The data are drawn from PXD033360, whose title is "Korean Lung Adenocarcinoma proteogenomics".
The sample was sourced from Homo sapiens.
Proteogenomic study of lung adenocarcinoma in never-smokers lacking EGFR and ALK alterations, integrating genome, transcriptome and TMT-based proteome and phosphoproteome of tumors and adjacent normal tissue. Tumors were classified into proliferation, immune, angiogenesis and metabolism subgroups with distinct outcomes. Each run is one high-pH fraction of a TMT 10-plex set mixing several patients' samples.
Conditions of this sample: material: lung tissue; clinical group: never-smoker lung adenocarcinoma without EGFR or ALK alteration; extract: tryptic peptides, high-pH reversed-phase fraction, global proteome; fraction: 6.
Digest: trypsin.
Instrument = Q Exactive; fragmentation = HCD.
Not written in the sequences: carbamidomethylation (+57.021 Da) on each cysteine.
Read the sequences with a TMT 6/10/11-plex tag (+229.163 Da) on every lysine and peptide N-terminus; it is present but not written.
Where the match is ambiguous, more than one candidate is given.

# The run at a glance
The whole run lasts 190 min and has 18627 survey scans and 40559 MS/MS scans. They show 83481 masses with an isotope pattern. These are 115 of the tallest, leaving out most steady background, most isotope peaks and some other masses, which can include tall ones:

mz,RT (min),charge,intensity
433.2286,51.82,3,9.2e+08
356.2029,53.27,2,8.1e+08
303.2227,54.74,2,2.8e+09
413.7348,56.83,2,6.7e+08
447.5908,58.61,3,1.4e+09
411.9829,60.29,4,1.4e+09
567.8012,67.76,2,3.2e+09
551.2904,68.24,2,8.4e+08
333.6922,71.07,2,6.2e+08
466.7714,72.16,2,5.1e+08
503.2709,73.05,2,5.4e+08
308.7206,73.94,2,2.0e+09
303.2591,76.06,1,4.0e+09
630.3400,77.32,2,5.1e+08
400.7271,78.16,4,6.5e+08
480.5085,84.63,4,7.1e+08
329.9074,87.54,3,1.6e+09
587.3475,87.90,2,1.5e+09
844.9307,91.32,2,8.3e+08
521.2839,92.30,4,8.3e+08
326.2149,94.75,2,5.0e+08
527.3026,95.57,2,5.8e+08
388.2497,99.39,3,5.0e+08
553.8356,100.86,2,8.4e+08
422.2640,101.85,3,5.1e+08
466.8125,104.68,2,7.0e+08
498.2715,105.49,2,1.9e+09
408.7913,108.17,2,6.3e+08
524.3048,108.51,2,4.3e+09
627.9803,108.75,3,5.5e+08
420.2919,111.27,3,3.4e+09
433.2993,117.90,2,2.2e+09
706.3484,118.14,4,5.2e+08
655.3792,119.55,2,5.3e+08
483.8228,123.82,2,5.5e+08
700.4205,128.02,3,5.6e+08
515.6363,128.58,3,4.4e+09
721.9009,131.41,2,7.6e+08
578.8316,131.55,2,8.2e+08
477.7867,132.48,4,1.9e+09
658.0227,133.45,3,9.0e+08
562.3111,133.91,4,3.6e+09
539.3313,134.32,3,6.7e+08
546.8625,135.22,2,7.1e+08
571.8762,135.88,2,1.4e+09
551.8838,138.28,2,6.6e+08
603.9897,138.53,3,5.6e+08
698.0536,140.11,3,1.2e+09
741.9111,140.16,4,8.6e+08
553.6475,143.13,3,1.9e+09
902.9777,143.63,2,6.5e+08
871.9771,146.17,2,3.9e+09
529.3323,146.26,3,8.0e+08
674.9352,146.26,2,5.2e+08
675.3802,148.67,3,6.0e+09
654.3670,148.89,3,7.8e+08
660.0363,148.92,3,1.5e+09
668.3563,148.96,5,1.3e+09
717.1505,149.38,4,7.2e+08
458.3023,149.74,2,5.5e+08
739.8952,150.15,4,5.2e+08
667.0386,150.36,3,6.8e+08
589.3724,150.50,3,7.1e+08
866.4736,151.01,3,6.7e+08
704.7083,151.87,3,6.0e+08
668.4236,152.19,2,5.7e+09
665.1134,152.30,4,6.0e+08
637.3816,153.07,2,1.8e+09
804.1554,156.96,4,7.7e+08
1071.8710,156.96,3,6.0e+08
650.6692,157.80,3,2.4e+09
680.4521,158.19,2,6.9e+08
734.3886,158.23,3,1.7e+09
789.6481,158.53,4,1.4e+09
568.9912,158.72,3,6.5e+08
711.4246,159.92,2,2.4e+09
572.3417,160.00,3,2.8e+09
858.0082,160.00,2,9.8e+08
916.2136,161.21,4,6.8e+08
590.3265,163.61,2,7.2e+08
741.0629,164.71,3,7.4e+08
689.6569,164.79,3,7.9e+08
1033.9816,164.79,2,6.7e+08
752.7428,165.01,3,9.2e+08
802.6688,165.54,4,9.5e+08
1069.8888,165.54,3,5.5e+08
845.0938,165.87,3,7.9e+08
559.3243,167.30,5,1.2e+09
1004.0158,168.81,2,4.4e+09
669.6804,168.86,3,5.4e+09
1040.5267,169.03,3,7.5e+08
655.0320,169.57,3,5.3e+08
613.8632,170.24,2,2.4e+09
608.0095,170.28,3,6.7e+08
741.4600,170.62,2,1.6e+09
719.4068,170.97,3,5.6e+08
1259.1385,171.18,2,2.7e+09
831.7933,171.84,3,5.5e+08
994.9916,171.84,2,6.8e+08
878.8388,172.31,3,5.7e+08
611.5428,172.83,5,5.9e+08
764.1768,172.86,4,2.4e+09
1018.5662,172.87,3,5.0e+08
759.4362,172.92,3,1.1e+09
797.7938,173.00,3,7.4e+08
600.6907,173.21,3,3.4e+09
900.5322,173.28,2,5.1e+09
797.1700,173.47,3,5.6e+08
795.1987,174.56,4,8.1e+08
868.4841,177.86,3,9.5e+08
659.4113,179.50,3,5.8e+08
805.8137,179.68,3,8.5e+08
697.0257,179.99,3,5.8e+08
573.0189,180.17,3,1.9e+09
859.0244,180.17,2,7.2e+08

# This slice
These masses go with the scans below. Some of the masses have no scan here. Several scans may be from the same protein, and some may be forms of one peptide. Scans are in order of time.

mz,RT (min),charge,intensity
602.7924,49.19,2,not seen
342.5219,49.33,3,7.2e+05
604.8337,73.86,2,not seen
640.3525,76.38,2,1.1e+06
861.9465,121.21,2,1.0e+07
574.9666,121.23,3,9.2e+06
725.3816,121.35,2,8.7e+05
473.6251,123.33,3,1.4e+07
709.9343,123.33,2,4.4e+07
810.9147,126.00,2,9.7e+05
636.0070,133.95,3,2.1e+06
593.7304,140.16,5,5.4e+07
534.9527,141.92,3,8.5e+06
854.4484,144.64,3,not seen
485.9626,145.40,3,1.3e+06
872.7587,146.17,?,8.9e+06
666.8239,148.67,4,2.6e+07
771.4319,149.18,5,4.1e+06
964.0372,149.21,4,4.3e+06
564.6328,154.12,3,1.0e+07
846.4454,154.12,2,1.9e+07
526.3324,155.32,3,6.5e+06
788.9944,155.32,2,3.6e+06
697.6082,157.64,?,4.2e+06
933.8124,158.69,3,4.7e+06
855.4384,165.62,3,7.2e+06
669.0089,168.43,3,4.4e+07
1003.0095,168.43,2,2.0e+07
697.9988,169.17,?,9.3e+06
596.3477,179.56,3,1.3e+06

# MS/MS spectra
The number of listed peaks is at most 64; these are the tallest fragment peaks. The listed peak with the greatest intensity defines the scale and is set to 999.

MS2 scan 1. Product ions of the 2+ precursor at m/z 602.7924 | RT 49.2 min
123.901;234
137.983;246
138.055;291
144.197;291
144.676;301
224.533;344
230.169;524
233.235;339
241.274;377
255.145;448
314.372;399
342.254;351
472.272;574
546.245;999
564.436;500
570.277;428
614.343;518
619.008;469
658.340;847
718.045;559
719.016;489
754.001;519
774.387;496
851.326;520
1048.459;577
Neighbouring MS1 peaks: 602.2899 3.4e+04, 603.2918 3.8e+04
Candidate: NQADNCPR isolated at M+1
Posterior probability: 45%
From: Cartilage oligomeric matrix protein (COMP, P49747), if the peptide is right
Assignments: 230.17 [intact tag], 255.15 [y2-NH3], 472.27 [b2], 546.25 [y4], 658.34 [b4]

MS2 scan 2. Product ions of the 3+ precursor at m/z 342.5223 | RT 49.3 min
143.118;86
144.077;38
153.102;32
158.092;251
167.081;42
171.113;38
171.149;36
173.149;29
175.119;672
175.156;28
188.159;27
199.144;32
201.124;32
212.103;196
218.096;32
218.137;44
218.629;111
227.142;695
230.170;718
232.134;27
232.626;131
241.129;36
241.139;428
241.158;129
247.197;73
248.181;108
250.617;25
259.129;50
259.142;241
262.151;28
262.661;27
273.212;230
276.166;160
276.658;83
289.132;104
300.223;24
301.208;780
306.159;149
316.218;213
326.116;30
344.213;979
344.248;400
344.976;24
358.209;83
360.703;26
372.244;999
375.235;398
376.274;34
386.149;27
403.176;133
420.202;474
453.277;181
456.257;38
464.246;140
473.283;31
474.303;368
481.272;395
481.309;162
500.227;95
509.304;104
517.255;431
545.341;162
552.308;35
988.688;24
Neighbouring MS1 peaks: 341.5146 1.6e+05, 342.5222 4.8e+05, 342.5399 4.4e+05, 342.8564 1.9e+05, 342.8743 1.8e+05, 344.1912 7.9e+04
Candidate: AAHPNMR
Posterior probability: 99%
From: Pleckstrin homology domain-containing family A member 5 (PLEKHA5, Q9HAU0)
Assignments: 158.09 [y1-NH3], 175.12 [y1], 212.10 [PN internal], 230.17 [intact tag], 250.62 [y4-NH3^2+], 259.13 [y4^2+], 273.21 [a1], 289.13 [y2-NH3], 301.21 [b1], 306.16 [y2], 344.25 [a2], 360.70 [b5^2+], 372.24 [b2], 403.18 [y3-NH3], 420.20 [y3], 481.31 [a3], 500.23 [y4-NH3], 509.30 [b3], 517.26 [y4]

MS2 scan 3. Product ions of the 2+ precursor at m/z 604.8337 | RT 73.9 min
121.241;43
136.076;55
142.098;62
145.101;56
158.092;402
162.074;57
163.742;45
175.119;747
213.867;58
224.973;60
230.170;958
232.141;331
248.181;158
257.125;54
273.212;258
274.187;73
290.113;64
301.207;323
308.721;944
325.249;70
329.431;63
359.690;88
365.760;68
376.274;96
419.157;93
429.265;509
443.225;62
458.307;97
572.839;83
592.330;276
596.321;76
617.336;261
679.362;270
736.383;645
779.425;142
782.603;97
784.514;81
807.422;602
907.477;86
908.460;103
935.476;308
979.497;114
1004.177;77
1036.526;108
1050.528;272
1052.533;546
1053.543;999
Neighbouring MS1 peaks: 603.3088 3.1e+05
Candidate: AQYSGAQVR
Posterior probability: 99%
From: Elongation factor 1-gamma (EEF1G, P26641)
Assignments: 136.08 [Imm-Y], 158.09 [y1-NH3], 175.12 [y1], 230.17 [intact tag], 257.13 [GAQ internal], 273.21 [a1], 274.19 [y2], 301.21 [b1], 429.27 [b2], 592.33 [b3], 596.32 [prec-NH3^2+], 617.34 [y6], 679.36 [b4], 736.38 [b5], 779.43 [a6], 807.42 [b6], 908.46 [y8], 935.48 [b7]

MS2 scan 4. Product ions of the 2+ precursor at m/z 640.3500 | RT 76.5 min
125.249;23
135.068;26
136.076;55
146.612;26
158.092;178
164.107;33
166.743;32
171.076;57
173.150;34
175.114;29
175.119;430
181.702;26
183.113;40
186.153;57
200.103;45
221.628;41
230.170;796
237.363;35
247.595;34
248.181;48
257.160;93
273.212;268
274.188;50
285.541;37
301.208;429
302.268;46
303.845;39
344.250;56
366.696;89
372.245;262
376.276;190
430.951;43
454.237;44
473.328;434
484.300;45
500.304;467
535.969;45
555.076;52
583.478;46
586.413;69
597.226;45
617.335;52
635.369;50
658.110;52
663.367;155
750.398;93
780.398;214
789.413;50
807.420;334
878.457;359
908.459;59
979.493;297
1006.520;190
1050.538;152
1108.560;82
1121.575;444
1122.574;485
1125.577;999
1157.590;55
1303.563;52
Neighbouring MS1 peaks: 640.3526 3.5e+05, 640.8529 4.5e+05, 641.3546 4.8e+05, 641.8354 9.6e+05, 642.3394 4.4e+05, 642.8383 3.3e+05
Against scan 3, the neutral mass is about 71.03 Da heavier. The peaks in common include scan 3's b1, y1, y2, y6 and y8. Shifted by that mass: scan 3's b2 to 500.30 (b3 here), b3 to 663.37 (b4 here), b4 to 750.40 (b5 here), b5 to 807.42 (b6 here), b6 to 878.46 (b7 here).
Candidate: AAQYSGAQVR
Posterior probability: 99%
From: Elongation factor 1-gamma (EEF1G, P26641)
Assignments: 136.08 [Imm-Y], 158.09 [y1-NH3], 175.12 [y1], 200.10 [AQ internal], 230.17 [intact tag], 257.16 [y2-NH3], 273.21 [a1], 274.19 [y2], 301.21 [b1], 344.25 [a2], 372.25 [b2], 500.30 [b3], 617.34 [y6], 635.37 [a4], 663.37 [b4], 750.40 [b5], 780.40 [y7], 789.41 [b6-H2O], 807.42 [b6], 878.46 [b7], 908.46 [y8], 979.49 [y9], 1006.52 [b8]

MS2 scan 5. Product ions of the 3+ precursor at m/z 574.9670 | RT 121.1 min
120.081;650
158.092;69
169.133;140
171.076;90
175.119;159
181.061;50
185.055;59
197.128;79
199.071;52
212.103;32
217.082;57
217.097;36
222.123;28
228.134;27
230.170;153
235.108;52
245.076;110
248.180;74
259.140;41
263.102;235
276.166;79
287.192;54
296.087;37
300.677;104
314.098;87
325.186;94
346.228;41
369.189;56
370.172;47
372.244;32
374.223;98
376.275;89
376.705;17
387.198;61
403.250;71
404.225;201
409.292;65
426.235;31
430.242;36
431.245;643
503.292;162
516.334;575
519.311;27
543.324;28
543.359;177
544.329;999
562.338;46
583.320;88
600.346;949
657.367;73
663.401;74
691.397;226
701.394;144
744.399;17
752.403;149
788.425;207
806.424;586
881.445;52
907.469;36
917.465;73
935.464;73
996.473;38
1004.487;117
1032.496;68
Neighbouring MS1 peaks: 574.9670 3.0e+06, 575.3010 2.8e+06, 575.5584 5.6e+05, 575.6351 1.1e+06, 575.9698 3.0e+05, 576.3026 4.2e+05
Candidate: GSGIFDESTPVQTR
Posterior probability: 99%
From: Jupiter microtubule associated homolog 2 (JPT2, Q9H910)
Assignments: 120.08 [Imm-F], 158.09 [y1-NH3], 169.13 [PV-CO internal], 175.12 [y1], 197.13 [PV internal], 199.07 [ES-H2O internal], 217.08 [ES internal], 228.13 [VQ internal], 230.17 [intact tag], 235.11 [FD-CO internal], 245.08 [DE internal], 259.14 [y2-NH3], 263.10 [FD internal], 276.17 [y2], 287.19 [b1], 300.68 [y5^2+], 325.19 [PVQ internal], 346.23 [a2], 374.22 [b2], 387.20 [y3-NH3], 403.25 [a3], 404.23 [y3], 426.24 [TPVQ internal], 431.25 [b3], 503.29 [y4], 516.33 [a4], 544.33 [b4], 583.32 [y5-NH3], 600.35 [y5], 663.40 [a5], 691.40 [b5], 701.39 [y6], 788.43 [y7], 806.42 [b6], 907.47 [a7], 917.47 [y8], 935.46 [b7], 1004.49 [b8-H2O], 1032.50 [y9]

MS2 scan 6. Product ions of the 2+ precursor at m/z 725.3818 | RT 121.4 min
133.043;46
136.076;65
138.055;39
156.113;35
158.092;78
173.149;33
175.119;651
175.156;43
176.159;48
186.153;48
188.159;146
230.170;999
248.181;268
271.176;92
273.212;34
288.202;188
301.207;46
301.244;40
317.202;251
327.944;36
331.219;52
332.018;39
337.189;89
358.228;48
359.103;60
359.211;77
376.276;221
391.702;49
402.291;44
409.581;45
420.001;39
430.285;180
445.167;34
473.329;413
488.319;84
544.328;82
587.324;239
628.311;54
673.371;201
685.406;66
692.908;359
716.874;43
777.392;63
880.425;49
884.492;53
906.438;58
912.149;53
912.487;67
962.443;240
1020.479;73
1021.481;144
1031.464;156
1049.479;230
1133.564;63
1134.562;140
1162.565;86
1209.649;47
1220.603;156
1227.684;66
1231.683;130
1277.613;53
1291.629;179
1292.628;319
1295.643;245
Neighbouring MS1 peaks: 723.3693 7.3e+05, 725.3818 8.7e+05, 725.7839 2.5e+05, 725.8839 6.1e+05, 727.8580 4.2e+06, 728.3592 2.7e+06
Candidate: SLNECESLLR
Posterior probability: 99%
From: Disks large homolog 5 (DLG5, Q8TDM6)
Assignments: 133.04 [Imm-C(cam)], 158.09 [y1-NH3], 175.12 [y1], 230.17 [intact tag], 271.18 [y2-NH3], 288.20 [y2], 317.20 [b1], 402.29 [a2], 430.29 [b2], 488.32 [y4], 544.33 [b3], 673.37 [b4], 716.87 [prec-NH3^2+], 777.39 [y6], 906.44 [y7], 962.44 [b6], 1020.48 [y8], 1021.48 [a7], 1031.46 [b7-H2O], 1049.48 [b7], 1133.56 [y9], 1134.56 [a8], 1162.57 [b8]

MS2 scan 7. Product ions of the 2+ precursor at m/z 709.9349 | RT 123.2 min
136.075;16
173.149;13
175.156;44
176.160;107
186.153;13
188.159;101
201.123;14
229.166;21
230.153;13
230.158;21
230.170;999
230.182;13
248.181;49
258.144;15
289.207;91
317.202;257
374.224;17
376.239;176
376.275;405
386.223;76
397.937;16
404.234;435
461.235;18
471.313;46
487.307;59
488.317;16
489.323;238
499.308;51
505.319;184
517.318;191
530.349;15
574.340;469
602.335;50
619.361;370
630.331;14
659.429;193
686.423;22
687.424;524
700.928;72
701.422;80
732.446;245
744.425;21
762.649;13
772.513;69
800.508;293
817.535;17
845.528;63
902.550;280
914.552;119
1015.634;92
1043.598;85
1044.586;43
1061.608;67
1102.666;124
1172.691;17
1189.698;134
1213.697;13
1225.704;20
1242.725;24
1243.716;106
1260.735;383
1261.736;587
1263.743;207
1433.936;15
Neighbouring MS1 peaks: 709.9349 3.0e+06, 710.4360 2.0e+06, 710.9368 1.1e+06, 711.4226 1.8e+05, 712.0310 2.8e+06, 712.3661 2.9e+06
Candidate: SSIGLINEK
Posterior probability: 99%
From: BPI fold-containing family B member 1 (BPIFB1, Q8TDL5)
Assignments: 201.12 [SI internal], 230.17 [intact tag], 258.14 [SIG internal], 289.21 [a1], 317.20 [b1], 376.24 [a2], 376.28 [y1], 386.22 [b2-H2O], 404.23 [b2], 487.31 [y2-H2O], 489.32 [a3], 499.31 [b3-H2O], 505.32 [y2], 517.32 [b3], 574.34 [b4], 602.34 [y3-NH3], 619.36 [y3], 659.43 [a5], 687.42 [b5], 700.93 [prec-H2O^2+], 701.42 [prec-NH3^2+], 732.45 [y4], 772.51 [a6], 800.51 [b6], 845.53 [y5], 902.55 [y6], 914.55 [b7], 1015.63 [y7], 1043.60 [b8], 1102.67 [y8]

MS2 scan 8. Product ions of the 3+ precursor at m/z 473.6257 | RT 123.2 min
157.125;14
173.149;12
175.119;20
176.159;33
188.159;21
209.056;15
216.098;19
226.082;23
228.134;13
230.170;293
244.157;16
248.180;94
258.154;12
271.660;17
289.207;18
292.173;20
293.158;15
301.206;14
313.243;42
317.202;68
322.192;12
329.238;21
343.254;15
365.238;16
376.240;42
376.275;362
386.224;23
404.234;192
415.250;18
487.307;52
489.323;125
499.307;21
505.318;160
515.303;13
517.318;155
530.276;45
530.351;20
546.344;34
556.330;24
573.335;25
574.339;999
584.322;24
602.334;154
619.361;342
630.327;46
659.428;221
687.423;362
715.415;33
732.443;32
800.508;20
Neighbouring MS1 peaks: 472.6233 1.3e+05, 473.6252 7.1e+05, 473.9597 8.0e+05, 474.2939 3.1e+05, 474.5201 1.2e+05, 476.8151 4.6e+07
Same neutral mass as scan 7, in a different charge state and at about the same time. Shared peaks include scan 7's b3, b4, b5, b6, y1, y2, y3 and y4.
Candidate: SSIGLINEK
Posterior probability: 99%
From: BPI fold-containing family B member 1 (BPIFB1, Q8TDL5)
Assignments: 228.13 [IN internal], 230.17 [intact tag], 244.16 [y2-H2O^2+], 289.21 [a1], 317.20 [b1], 376.24 [a2], 376.28 [y1], 386.22 [b2-H2O], 404.23 [b2], 487.31 [y2-H2O], 489.32 [a3], 499.31 [b3-H2O], 505.32 [y2], 517.32 [b3], 546.34 [a4], 556.33 [b4-H2O], 574.34 [b4], 602.33 [y3-NH3], 619.36 [y3], 659.43 [a5], 687.42 [b5], 715.42 [y4-NH3], 732.44 [y4], 800.51 [b6]

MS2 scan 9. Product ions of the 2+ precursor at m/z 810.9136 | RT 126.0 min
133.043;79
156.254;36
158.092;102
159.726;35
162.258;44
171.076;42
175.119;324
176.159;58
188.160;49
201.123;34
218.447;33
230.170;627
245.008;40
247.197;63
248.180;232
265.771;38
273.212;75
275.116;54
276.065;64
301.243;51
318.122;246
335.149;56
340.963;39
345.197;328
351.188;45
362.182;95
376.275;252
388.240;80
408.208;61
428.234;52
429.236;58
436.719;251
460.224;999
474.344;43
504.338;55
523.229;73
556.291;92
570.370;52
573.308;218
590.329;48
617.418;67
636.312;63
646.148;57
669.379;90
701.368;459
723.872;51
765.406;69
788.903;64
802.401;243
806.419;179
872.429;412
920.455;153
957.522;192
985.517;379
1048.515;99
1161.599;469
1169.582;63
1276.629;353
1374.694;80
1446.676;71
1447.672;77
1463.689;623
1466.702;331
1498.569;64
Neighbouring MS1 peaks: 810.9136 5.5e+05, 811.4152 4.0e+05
Candidate: DDLQNGLLSTCR
Posterior probability: 99%
From: Pleckstrin homology domain-containing family A member 5 (PLEKHA5, Q9HAU0)
Assignments: 133.04 [Imm-C(cam)], 158.09 [y1-NH3], 175.12 [y1], 201.12 [LS internal], 230.17 [intact tag], 318.12 [y2-NH3], 335.15 [y2], 345.20 [b1], 460.22 [b2], 523.23 [y4], 573.31 [b3], 636.31 [y5], 701.37 [b4], 802.40 [prec-NH3^2+], 806.42 [y7], 872.43 [b6], 920.46 [y8], 957.52 [a7], 985.52 [b7], 1048.52 [y9], 1161.60 [y10], 1276.63 [y11]

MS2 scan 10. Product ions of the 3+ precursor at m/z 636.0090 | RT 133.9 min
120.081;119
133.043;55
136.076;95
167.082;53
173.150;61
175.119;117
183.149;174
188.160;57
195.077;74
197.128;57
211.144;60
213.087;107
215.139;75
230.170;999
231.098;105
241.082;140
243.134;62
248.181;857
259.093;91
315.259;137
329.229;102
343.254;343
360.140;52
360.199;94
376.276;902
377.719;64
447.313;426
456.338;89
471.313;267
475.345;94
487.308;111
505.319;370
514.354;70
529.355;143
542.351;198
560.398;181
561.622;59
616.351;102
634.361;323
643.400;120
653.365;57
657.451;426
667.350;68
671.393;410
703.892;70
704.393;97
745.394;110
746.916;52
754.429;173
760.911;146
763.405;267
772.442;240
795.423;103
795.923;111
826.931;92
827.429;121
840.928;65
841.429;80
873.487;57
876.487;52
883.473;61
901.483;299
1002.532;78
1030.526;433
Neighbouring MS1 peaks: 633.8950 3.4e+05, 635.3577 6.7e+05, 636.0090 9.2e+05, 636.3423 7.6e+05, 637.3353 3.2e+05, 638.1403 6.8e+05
Candidate: LQAETEELEEEK
Posterior probability: 99%
From: Fos-related antigen 2 (FOSL2, P15408)
Assignments: 213.09 [ET-H2O internal], 215.14 [EL-CO internal], 230.17 [intact tag], 231.10 [ET internal], 241.08 [EE-H2O internal], 243.13 [EL internal], 259.09 [EE internal], 315.26 [a1], 343.25 [b1], 360.14 [ETE internal], 376.28 [y1], 471.31 [b2], 487.31 [y2-H2O], 505.32 [y2], 514.35 [a3], 542.35 [b3], 616.35 [y3-H2O], 634.36 [y3], 643.40 [a4], 671.39 [b4], 745.39 [y4-H2O], 754.43 [b5-H2O], 763.41 [y4], 772.44 [b5], 873.49 [a6], 876.49 [y5], 883.47 [b6-H2O], 901.48 [b6], 1002.53 [a7], 1030.53 [b7]

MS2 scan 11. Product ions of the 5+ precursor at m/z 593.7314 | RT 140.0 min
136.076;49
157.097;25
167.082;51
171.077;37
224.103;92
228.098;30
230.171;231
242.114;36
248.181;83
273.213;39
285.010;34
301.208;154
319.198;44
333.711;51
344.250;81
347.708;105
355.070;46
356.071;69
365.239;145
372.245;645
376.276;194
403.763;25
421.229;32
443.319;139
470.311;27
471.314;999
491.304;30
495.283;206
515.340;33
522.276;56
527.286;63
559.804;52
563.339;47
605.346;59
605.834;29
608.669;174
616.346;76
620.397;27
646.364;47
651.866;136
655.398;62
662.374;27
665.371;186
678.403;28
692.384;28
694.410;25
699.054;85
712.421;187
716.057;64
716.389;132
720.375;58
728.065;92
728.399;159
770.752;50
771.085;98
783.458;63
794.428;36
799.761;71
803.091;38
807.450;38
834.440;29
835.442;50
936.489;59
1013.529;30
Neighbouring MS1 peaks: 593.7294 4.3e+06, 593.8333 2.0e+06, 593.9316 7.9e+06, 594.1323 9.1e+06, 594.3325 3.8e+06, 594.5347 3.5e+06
Candidate: AAVPSGASTGIYEALELRDGDKQR isolated at M+2
Posterior probability: 65%
From: Gamma-enolase (ENO2, P09104), if the peptide is right
Assignments: 136.08 [Imm-Y], 224.10 [PSG-H2O internal], 230.17 [intact tag], 242.11 [PSG internal], 273.21 [a1], 301.21 [b1], 344.25 [a2], 372.25 [b2], 443.32 [a3], 471.31 [b3], 655.40 [b5], 694.41 [b6-H2O], 712.42 [b6], 783.46 [b7]

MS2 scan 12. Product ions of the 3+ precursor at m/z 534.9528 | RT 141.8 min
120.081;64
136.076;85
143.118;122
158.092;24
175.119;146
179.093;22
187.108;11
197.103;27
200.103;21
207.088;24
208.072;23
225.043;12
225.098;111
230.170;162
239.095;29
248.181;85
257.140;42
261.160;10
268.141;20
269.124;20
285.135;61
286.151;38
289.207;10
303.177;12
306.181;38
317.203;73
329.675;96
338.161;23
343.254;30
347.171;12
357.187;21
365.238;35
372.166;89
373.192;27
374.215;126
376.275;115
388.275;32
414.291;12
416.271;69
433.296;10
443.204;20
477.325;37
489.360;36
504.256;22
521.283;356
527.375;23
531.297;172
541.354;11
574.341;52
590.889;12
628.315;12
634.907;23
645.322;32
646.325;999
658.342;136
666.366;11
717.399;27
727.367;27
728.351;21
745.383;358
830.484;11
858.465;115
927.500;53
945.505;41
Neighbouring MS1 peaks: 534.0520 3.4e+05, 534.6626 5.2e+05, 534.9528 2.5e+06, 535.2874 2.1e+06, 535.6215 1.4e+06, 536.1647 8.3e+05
Candidate: SVDDVLSHFAQR
Posterior probability: 99%
From: Dynein axonemal assembly factor 5 (DNAAF5, Q86Y56)
Assignments: 120.08 [Imm-F], 158.09 [y1-NH3], 175.12 [y1], 197.10 [SH-CO internal], 200.10 [AQ internal], 207.09 [SH-H2O internal], 225.10 [SH internal], 230.17 [intact tag], 257.14 [HF-CO internal], 285.14 [HF internal], 286.15 [y2-NH3], 289.21 [a1], 303.18 [y2], 317.20 [b1], 329.68 [y5^2+], 347.17 [FAQ internal], 357.19 [y3-NH3], 372.17 [SHF internal], 373.19 [y6^2+], 374.22 [y3], 388.28 [a2], 416.27 [b2], 443.20 [SHFA internal], 504.26 [y4-NH3], 521.28 [y4], 531.30 [b3], 628.32 [b4-H2O], 646.33 [b4], 658.34 [y5], 727.37 [y6-H2O], 728.35 [y6-NH3], 927.50 [b7-H2O], 945.51 [b7]

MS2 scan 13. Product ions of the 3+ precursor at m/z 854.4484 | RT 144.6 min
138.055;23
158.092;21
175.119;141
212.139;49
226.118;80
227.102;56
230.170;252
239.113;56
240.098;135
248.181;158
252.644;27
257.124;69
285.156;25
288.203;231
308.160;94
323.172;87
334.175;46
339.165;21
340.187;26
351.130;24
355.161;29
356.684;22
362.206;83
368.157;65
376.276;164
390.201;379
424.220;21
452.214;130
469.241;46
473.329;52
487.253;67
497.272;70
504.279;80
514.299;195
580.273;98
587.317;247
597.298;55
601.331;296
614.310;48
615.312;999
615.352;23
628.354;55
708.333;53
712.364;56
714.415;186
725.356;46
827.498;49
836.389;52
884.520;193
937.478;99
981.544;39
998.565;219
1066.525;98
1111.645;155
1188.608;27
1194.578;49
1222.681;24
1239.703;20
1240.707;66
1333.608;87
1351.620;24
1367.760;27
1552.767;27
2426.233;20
Candidate: CPQPPQEQQQLNGLISPELR
Posterior probability: 99%
From: N-alpha-acetyltransferase 30 (NAA30, Q147X3)
Assignments: 158.09 [y1-NH3], 175.12 [y1], 226.12 [PQ internal], 227.10 [PE internal], 230.17 [intact tag], 257.12 [QQ internal], 285.16 [LNG internal], 288.20 [y2], 323.17 [PQP internal], 340.19 [PEL internal], 355.16 [PQE internal], 362.21 [a1], 390.20 [b1], 452.21 [PPQE internal], 469.24 [b2-H2O], 487.25 [b2], 497.27 [y4-NH3], 514.30 [y4], 580.27 [PPQEQ internal], 587.32 [a3], 597.30 [b3-H2O], 601.33 [y5], 615.31 [b3], 708.33 [PPQEQQ internal], 712.36 [b4], 714.42 [y6], 827.50 [y7], 884.52 [y8], 937.48 [b6], 981.54 [y9-NH3], 998.57 [y9], 1066.53 [b7], 1111.65 [y10], 1194.58 [b8], 1222.68 [y11-NH3], 1239.70 [y11], 1367.76 [y12]

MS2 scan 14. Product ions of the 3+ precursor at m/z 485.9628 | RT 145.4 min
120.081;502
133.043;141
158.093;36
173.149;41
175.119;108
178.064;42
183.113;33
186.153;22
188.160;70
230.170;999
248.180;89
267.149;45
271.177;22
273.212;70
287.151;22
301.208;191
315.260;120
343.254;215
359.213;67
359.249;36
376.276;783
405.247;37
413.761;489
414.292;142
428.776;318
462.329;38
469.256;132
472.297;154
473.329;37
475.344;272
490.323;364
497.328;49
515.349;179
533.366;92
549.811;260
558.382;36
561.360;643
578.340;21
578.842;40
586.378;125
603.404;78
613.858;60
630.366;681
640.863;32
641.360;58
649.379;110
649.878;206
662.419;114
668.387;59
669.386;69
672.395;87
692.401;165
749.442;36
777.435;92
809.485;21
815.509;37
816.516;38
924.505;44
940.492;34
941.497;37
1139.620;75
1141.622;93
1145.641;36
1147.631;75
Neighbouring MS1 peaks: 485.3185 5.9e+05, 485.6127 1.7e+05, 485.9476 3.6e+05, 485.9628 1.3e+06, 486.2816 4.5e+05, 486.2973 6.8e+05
Candidate: ALTDFFRK
Posterior probability: 99%
From: Grancalcin (GCA, P28676)
Assignments: 120.08 [Imm-F], 230.17 [intact tag], 273.21 [a1], 301.21 [b1], 359.25 [y1-NH3], 376.28 [y1], 405.25 [y4-NH3^2+], 413.76 [y4^2+], 414.29 [b2], 497.33 [b3-H2O], 578.34 [y7^2+], 630.37 [b4], 662.42 [y3-NH3], 749.44 [a5], 777.44 [b5], 809.49 [y4-NH3], 924.51 [b6]

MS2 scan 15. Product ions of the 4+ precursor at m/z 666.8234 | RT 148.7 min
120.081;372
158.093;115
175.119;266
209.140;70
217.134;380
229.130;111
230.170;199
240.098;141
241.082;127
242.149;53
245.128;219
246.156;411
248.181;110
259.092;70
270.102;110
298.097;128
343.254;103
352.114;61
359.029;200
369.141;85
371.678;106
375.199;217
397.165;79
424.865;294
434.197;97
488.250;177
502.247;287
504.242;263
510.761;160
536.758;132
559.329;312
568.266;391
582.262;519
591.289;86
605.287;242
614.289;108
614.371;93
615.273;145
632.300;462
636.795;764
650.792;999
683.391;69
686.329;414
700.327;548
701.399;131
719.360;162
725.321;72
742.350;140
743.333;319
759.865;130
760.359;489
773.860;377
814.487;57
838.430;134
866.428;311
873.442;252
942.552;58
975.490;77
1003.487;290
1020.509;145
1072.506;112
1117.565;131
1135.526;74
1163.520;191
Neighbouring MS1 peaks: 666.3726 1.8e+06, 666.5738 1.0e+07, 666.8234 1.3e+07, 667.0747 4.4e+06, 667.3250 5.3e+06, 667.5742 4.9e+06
Candidate: ITDCFHCHVFPFLQQEEAR isolated at M+1
Posterior probability: 99%
From: V-type proton ATPase 116 kDa subunit a 3 (TCIRG1, Q13488)
Assignments: 120.08 [Imm-F], 158.09 [y1-NH3], 175.12 [y1], 217.13 [FP-CO internal], 229.13 [y2-NH3], 230.17 [intact tag], 241.08 [EE-H2O internal], 242.15 [LQ internal], 245.13 [FP internal], 246.16 [y2], 259.09 [EE internal], 270.10 [HC-CO internal], 298.10 [HC internal], 343.25 [b1], 371.68 [y6-H2O^2+], 375.20 [y3], 397.17 [CHV internal], 434.20 [b8^3+], 502.25 [b6^2+], 504.24 [y4], 510.76 [y8^2+], 559.33 [b3], 582.26 [b7^2+], 614.29 [y5-H2O], 615.27 [y5-NH3], 632.30 [y5], 650.79 [b8^2+], 700.33 [b9^2+], 719.36 [b4], 742.35 [y6-H2O], 743.33 [y6-NH3], 760.36 [y6], 773.86 [b10^2+], 838.43 [a5], 866.43 [b5], 873.44 [y7], 975.49 [a6], 1003.49 [b6], 1020.51 [y8], 1117.57 [y9], 1135.53 [a7], 1163.52 [b7]

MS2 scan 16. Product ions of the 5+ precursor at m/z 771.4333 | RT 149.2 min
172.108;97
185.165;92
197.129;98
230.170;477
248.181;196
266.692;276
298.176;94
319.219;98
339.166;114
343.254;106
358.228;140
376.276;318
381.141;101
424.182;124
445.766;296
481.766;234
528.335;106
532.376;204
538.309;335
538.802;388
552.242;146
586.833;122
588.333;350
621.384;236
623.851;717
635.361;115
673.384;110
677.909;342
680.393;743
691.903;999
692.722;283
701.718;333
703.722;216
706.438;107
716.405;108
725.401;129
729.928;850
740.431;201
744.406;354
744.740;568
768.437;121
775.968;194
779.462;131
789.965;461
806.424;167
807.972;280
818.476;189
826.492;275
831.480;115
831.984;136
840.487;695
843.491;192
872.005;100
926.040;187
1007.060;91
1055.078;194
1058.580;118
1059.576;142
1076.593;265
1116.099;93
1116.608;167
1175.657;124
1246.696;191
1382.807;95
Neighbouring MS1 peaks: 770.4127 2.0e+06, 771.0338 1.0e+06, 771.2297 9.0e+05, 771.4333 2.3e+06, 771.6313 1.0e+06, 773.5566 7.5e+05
Candidate: QGLYDRLPPLPVTP[Oxidation]GMEGAGVVIAVGEGVSDRK isolated at M+1
Posterior probability: 65%
Competing matches: QGLYDRLPPLPVTPGM[Oxidation]EGAGVVIAVGEGVSDRK isolated at M+1, probability 25%
Localization is not certain.
From: Synaptic vesicle membrane protein VAT-1 homolog (VAT1, Q99536)
Assignments, assuming the first: 197.13 [PV internal], 230.17 [intact tag], 266.69 [y2^2+], 298.18 [PVT internal], 358.23 [b1], 376.28 [y1], 445.77 [y6^2+], 481.77 [b6^2+], 528.34 [b3], 532.38 [y2], 538.31 [b7^2+], 538.80 [y8^2+], 586.83 [b8^2+], 588.33 [y9^2+], 623.85 [y10^2+], 635.36 [b9^2+], 673.38 [b4-H2O], 680.39 [y11^2+], 691.90 [b10^2+], 729.93 [y12^2+], 740.43 [b11^2+], 779.46 [y13^2+], 789.97 [b12^2+], 806.42 [b5], 807.97 [y14^2+], 831.48 [b13-H2O^2+], 831.98 [b13-H2O^2+ 13C], 840.49 [b13^2+], 843.49 [y15^2+], 872.01 [y16^2+], 1058.58 [b7-NH3], 1059.58 [b7-NH3 13C], 1076.59 [y8], 1175.66 [y9], 1246.70 [y10], 1382.81 [b10]

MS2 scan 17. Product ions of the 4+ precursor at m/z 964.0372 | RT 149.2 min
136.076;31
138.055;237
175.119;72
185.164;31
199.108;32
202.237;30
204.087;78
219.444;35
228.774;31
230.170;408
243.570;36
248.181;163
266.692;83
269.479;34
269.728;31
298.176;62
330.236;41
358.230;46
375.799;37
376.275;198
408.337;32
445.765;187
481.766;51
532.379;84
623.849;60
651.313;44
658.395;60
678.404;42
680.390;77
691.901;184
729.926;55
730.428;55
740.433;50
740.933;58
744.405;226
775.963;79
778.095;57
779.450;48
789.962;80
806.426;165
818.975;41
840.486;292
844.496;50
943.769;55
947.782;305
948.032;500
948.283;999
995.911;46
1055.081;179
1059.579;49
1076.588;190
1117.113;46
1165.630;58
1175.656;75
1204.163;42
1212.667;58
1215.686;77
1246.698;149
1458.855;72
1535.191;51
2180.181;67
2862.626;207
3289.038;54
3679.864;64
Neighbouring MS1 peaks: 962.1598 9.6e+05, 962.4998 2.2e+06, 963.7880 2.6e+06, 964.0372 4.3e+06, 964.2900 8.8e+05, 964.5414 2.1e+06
Candidate: QGLYDRLPPLPVTP[Oxidation]GMEGAGVVIAVGEGVSDRK isolated at M+1
Posterior probability: 70%
Competing matches: QGLYDRLPPLPVTPGM[Oxidation]EGAGVVIAVGEGVSDRK isolated at M+1, probability 25%
Localization is not certain.
From: Synaptic vesicle membrane protein VAT-1 homolog (VAT1, Q99536)
Assignments, assuming the first: 136.08 [Imm-Y], 230.17 [intact tag], 266.69 [y2^2+], 298.18 [PVT internal], 330.24 [a1], 358.23 [b1], 376.28 [y1], 445.77 [y6^2+], 481.77 [b6^2+], 532.38 [y2], 623.85 [y10^2+], 680.39 [y11^2+], 691.90 [b10^2+], 729.93 [y12^2+], 730.43 [y12^2+ 13C], 740.43 [b11^2+], 740.93 [b11^2+ 13C], 789.96 [b12^2+], 806.43 [b5], 840.49 [b13^2+], 1076.59 [y8], 1165.63 [y32^3+], 1175.66 [y9], 1246.70 [y10], 1458.86 [y12]

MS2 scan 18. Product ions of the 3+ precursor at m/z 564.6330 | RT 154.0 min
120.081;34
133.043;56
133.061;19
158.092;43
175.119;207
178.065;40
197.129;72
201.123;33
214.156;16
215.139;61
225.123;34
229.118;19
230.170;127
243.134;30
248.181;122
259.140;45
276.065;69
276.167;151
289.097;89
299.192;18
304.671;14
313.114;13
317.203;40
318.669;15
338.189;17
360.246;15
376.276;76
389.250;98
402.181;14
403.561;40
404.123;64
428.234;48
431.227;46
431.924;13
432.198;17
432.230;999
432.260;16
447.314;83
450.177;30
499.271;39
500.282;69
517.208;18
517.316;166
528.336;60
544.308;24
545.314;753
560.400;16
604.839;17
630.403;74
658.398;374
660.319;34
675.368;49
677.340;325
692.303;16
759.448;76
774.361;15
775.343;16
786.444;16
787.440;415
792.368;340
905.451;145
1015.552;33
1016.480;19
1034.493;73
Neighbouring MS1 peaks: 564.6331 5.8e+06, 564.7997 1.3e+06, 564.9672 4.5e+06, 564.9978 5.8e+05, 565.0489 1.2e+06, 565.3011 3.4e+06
Candidate: SDLLELDCQLTR
Posterior probability: 99%
From: Lysophospholipase D GDPD3 (GDPD3, Q7L5L3)
Assignments: 133.04 [Imm-C(cam)], 158.09 [y1-NH3], 175.12 [y1], 197.13 [LT-H2O internal], 201.12 [DL-CO internal], 215.14 [LT internal], 225.12 [LE-H2O internal], 229.12 [DL internal], 230.17 [intact tag], 243.13 [LE internal], 259.14 [y2-NH3], 276.07 [DC internal], 276.17 [y2], 289.10 [CQ internal], 317.20 [b1], 389.25 [y3], 402.18 [CQL internal], 404.12 [DCQ internal], 432.23 [b2], 500.28 [y4-NH3], 517.21 [LDCQ internal], 545.31 [b3], 630.40 [a4], 658.40 [b4], 660.32 [y5-NH3], 677.34 [y5], 759.45 [a5], 774.36 [y6-H2O], 775.34 [y6-NH3], 787.44 [b5], 792.37 [y6], 905.45 [y7], 1015.55 [b7], 1016.48 [y8-H2O], 1034.49 [y8]

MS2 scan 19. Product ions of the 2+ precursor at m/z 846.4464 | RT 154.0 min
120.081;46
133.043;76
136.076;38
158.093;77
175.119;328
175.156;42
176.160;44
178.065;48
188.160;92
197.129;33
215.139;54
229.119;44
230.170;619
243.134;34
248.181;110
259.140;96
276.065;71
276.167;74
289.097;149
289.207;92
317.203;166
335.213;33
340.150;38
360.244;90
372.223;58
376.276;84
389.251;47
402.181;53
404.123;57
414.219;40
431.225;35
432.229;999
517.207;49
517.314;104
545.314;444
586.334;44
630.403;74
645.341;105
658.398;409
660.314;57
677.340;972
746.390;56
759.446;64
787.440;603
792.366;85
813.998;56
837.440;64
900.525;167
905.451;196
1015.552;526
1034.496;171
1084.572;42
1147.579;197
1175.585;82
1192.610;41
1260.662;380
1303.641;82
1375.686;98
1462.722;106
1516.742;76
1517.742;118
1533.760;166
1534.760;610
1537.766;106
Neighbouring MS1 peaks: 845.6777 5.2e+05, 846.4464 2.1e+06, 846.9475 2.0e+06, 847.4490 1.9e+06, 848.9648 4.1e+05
Same neutral mass as scan 18, in a different charge state and at about the same time. The peaks in common include scan 18's b7, y1, y2, y3, y5, y6, y7 and y8.
Candidate: SDLLELDCQLTR
Posterior probability: 99%
From: Lysophospholipase D GDPD3 (GDPD3, Q7L5L3)
Assignments: 133.04 [Imm-C(cam)], 158.09 [y1-NH3], 175.12 [y1], 197.13 [LT-H2O internal], 215.14 [LT internal], 229.12 [DL internal], 230.17 [intact tag], 243.13 [LE internal], 259.14 [y2-NH3], 276.07 [DC internal], 276.17 [y2], 289.10 [CQ internal], 289.21 [a1], 317.20 [b1], 372.22 [y3-NH3], 389.25 [y3], 402.18 [CQL internal], 404.12 [DCQ internal], 414.22 [b2-H2O], 432.23 [b2], 517.21 [LDCQ internal], 517.31 [y4], 545.31 [b3], 630.40 [a4], 658.40 [b4], 660.31 [y5-NH3], 677.34 [y5], 759.45 [a5], 787.44 [b5], 792.37 [y6], 837.44 [prec-H2O^2+], 900.53 [b6], 905.45 [y7], 1015.55 [b7], 1034.50 [y8], 1147.58 [y9], 1175.59 [b8], 1260.66 [y10], 1303.64 [b9], 1375.69 [y11]

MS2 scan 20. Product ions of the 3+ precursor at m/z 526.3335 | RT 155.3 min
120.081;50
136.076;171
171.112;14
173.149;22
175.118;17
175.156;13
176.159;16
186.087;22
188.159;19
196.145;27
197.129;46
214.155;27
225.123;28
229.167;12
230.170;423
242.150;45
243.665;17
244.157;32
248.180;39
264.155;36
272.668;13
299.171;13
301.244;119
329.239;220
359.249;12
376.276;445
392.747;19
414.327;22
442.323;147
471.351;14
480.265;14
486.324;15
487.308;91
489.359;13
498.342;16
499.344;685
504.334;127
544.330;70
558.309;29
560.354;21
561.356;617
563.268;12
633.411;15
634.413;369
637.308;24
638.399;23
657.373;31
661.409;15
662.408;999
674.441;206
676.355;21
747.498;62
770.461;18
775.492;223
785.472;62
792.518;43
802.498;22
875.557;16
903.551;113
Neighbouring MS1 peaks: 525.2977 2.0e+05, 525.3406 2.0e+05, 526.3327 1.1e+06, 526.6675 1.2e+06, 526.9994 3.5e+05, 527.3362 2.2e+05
Candidate: VLGYIQLGQK
Posterior probability: 99%
From: Aldehyde dehydrogenase X, mitochondrial (ALDH1B1, P30837)
Assignments: 136.08 [Imm-Y], 171.11 [LG internal], 186.09 [GQ internal], 214.16 [IQ-CO internal], 230.17 [intact tag], 242.15 [IQ internal], 244.16 [y2-NH3^2+], 272.67 [y3-NH3^2+], 299.17 [QLG internal], 301.24 [a1], 329.24 [b1], 359.25 [y1-NH3], 376.28 [y1], 414.33 [a2], 442.32 [b2], 471.35 [a3], 486.32 [y2-H2O], 487.31 [y2-NH3], 499.34 [b3], 504.33 [y2], 544.33 [y3-NH3], 561.36 [y3], 634.41 [a4], 662.41 [b4], 674.44 [y4], 747.50 [a5], 775.49 [b5], 785.47 [y5-NH3], 802.50 [y5], 875.56 [a6], 903.55 [b6]

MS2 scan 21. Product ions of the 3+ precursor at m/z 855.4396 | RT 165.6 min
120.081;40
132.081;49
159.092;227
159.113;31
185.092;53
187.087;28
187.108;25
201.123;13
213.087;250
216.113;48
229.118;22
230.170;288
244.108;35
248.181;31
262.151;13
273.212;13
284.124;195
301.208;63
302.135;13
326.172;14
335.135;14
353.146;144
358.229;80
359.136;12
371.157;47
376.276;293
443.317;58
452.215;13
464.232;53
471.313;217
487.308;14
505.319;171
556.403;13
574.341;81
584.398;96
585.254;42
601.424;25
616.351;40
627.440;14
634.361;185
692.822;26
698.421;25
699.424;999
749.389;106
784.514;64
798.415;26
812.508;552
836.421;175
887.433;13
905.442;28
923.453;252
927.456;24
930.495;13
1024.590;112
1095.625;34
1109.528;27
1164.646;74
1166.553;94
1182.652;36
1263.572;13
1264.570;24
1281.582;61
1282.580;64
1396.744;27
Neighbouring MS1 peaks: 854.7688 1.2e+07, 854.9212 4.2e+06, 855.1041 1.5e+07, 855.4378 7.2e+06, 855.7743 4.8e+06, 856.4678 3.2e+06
Candidate: AGLLDLPDASVN[Deamidated]GWSSDEEK isolated at M+2
Posterior probability: 90%
From: V-type proton ATPase 116 kDa subunit a 3 (TCIRG1, Q13488)
Assignments: 159.09 [Imm-W], 159.11 [SV-CO internal], 185.09 [PD-CO internal], 187.11 [SV internal], 201.12 [LD-CO internal], 213.09 [PD internal], 216.11 [GW-CO internal], 229.12 [LD internal], 230.17 [intact tag], 244.11 [GW internal], 273.21 [a1], 284.12 [PDA internal], 301.21 [b1], 302.14 [SVN[Deamidated] internal], 326.17 [DLP internal], 358.23 [b2], 359.14 [N[Deamidated]GW internal], 371.16 [PDAS internal], 376.28 [y1], 443.32 [a3], 471.31 [b3], 487.31 [y2-H2O], 505.32 [y2], 556.40 [a4], 584.40 [b4], 585.25 [PDASVN[Deamidated] internal], 616.35 [y3-H2O], 634.36 [y3], 699.42 [b5], 749.39 [y4], 784.51 [a6], 812.51 [b6], 836.42 [y5], 905.44 [y6-H2O], 923.45 [y6], 1024.59 [b8], 1095.63 [b9], 1109.53 [y7], 1164.65 [b10-H2O], 1166.55 [y8], 1182.65 [b10], 1263.57 [y9-H2O], 1264.57 [y9-H2O 13C], 1281.58 [y9], 1282.58 [y9 13C], 1396.74 [b12]

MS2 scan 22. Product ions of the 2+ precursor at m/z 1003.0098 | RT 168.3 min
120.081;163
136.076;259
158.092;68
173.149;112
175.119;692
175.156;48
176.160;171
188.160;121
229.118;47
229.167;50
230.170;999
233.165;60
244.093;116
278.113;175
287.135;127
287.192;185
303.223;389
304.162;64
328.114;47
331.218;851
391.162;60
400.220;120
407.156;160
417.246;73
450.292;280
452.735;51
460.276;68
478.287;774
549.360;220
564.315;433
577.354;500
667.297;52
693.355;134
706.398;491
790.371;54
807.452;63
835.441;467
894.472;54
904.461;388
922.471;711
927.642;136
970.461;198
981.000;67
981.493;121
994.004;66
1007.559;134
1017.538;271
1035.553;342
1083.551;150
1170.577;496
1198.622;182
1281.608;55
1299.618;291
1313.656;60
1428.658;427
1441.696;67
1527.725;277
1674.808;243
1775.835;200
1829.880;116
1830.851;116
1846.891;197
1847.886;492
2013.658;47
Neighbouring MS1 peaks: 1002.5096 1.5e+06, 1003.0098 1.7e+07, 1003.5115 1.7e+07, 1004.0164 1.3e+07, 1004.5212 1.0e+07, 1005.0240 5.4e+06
Candidate: TFVEESIYNEFLER
Posterior probability: 99%
From: Aldehyde dehydrogenase X, mitochondrial (ALDH1B1, P30837)
Assignments: 120.08 [Imm-F], 136.08 [Imm-Y], 158.09 [y1-NH3], 175.12 [y1], 229.12 [VE internal], 230.17 [intact tag], 244.09 [NE internal], 278.11 [YN internal], 287.14 [y2-NH3], 303.22 [a1], 304.16 [y2], 331.22 [b1], 391.16 [NEF internal], 400.22 [y3-NH3], 407.16 [YNE internal], 417.25 [y3], 450.29 [a2], 460.28 [b2-H2O], 478.29 [b2], 549.36 [a3], 564.32 [y4], 577.35 [b3], 693.36 [y5], 706.40 [b4], 790.37 [y6-NH3], 835.44 [b5], 894.47 [a6], 904.46 [b6-H2O], 922.47 [b6], 970.46 [y7], 994.00 [prec-H2O^2+], 1007.56 [a7], 1017.54 [b7-H2O], 1035.55 [b7], 1083.55 [y8], 1170.58 [y9], 1198.62 [b8], 1281.61 [y10-H2O], 1299.62 [y10], 1428.66 [y11], 1441.70 [b10], 1527.73 [y12], 1674.81 [y13]

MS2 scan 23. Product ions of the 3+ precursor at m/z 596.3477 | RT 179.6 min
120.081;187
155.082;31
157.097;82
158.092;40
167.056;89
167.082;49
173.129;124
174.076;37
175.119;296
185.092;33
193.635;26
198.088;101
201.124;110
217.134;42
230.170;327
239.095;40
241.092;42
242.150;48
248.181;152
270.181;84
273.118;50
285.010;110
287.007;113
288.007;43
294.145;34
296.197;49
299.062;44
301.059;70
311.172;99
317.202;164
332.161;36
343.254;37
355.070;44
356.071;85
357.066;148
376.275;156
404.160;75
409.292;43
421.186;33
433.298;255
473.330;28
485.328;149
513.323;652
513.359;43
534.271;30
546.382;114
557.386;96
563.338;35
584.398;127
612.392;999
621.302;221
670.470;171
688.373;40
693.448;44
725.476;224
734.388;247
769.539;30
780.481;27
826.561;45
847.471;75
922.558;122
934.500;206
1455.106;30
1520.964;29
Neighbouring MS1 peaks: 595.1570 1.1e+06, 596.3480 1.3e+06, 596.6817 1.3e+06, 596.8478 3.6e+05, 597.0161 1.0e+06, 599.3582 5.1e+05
Candidate: SPVVLQSILSLMDR
Posterior probability: 99%
From: Protein FAM118A (FAM118A, Q9NWS6)
Assignments: 158.09 [y1-NH3], 173.13 [SI-CO internal], 175.12 [y1], 201.12 [SI internal], 230.17 [intact tag], 242.15 [LQ internal], 273.12 [y2-NH3], 296.20 [PVV internal], 317.20 [b1], 404.16 [y3-NH3], 421.19 [y3], 485.33 [a3], 513.32 [b3], 534.27 [y4], 584.40 [a4], 612.39 [b4], 621.30 [y5], 725.48 [b5], 734.39 [y6], 847.47 [y7], 922.56 [b7-H2O], 934.50 [y8]

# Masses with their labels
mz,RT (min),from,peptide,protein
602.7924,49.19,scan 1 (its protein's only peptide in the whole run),NQADNCPR isolated at M+1 (only a guess),"COMP, if the peptide is right (rests on one peptide)"
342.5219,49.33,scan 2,AAHPNMR,PLEKHA5
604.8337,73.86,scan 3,AQYSGAQVR,EEF1G
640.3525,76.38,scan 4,AAQYSGAQVR,EEF1G
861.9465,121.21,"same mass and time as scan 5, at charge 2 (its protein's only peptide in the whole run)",GSGIFDESTPVQTR,JPT2 (rests on one peptide)
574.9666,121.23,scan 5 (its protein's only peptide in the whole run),GSGIFDESTPVQTR,JPT2 (rests on one peptide)
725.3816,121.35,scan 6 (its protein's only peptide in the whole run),SLNECESLLR,DLG5 (rests on one peptide)
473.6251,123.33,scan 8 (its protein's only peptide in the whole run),SSIGLINEK,BPIFB1 (rests on one peptide)
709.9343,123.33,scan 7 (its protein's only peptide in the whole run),SSIGLINEK,BPIFB1 (rests on one peptide)
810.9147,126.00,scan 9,DDLQNGLLSTCR,PLEKHA5
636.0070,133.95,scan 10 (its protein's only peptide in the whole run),LQAETEELEEEK,FOSL2 (rests on one peptide)
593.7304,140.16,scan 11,AAVPSGASTGIYEALELRDGDKQR isolated at M+2 (uncertain),"ENO2, if the peptide is right"
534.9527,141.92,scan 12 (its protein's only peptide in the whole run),SVDDVLSHFAQR,DNAAF5 (rests on one peptide)
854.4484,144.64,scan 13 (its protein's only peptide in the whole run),CPQPPQEQQQLNGLISPELR,NAA30 (rests on one peptide)
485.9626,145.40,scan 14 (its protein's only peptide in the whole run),ALTDFFRK,GCA (rests on one peptide)
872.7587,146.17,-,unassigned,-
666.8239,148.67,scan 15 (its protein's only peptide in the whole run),ITDCFHCHVFPFLQQEEAR isolated at M+1,TCIRG1 (rests on one peptide)
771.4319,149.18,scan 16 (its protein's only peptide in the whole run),QGLYDRLPPLPVTP[Oxidation]GMEGAGVVIAVGEGVSDRK isolated at M+1 (site uncertain),VAT1 (rests on one peptide)
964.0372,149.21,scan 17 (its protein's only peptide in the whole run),QGLYDRLPPLPVTP[Oxidation]GMEGAGVVIAVGEGVSDRK isolated at M+1 (site uncertain),VAT1 (rests on one peptide)
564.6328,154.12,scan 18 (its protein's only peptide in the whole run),SDLLELDCQLTR,GDPD3 (rests on one peptide)
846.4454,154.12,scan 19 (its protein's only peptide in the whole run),SDLLELDCQLTR,GDPD3 (rests on one peptide)
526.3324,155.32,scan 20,VLGYIQLGQK,ALDH1B1
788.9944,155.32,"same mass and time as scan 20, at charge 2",VLGYIQLGQK,ALDH1B1
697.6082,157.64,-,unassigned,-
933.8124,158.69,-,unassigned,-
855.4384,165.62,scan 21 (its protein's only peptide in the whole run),AGLLDLPDASVN[Deamidated]GWSSDEEK isolated at M+2,TCIRG1 (rests on one peptide)
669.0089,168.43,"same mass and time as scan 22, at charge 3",TFVEESIYNEFLER,ALDH1B1
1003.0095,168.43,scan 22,TFVEESIYNEFLER,ALDH1B1
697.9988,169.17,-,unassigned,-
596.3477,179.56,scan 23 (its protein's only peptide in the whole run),SPVVLQSILSLMDR,FAM118A (rests on one peptide)

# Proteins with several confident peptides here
- Scans 2 and 9: 2 peptides of Pleckstrin homology domain-containing family A member 5 (PLEKHA5, Q9HAU0). These scans cover residues 238-244 and 695-706 of its 1116 residues.
- Scans 3 and 4: 2 peptides of Elongation factor 1-gamma (EEF1G, P26641). These scans cover residues 21-30 of its 437 residues.
- Scans 15 and 21: 2 peptides of V-type proton ATPase 116 kDa subunit a 3 (TCIRG1, Q13488). These scans cover residues 235-253 and 676-695 of its 830 residues.
- Scans 20 and 22: 2 peptides of Aldehyde dehydrogenase X, mitochondrial (ALDH1B1, P30837). These scans cover residues 325-338 and 370-379 of its 517 residues.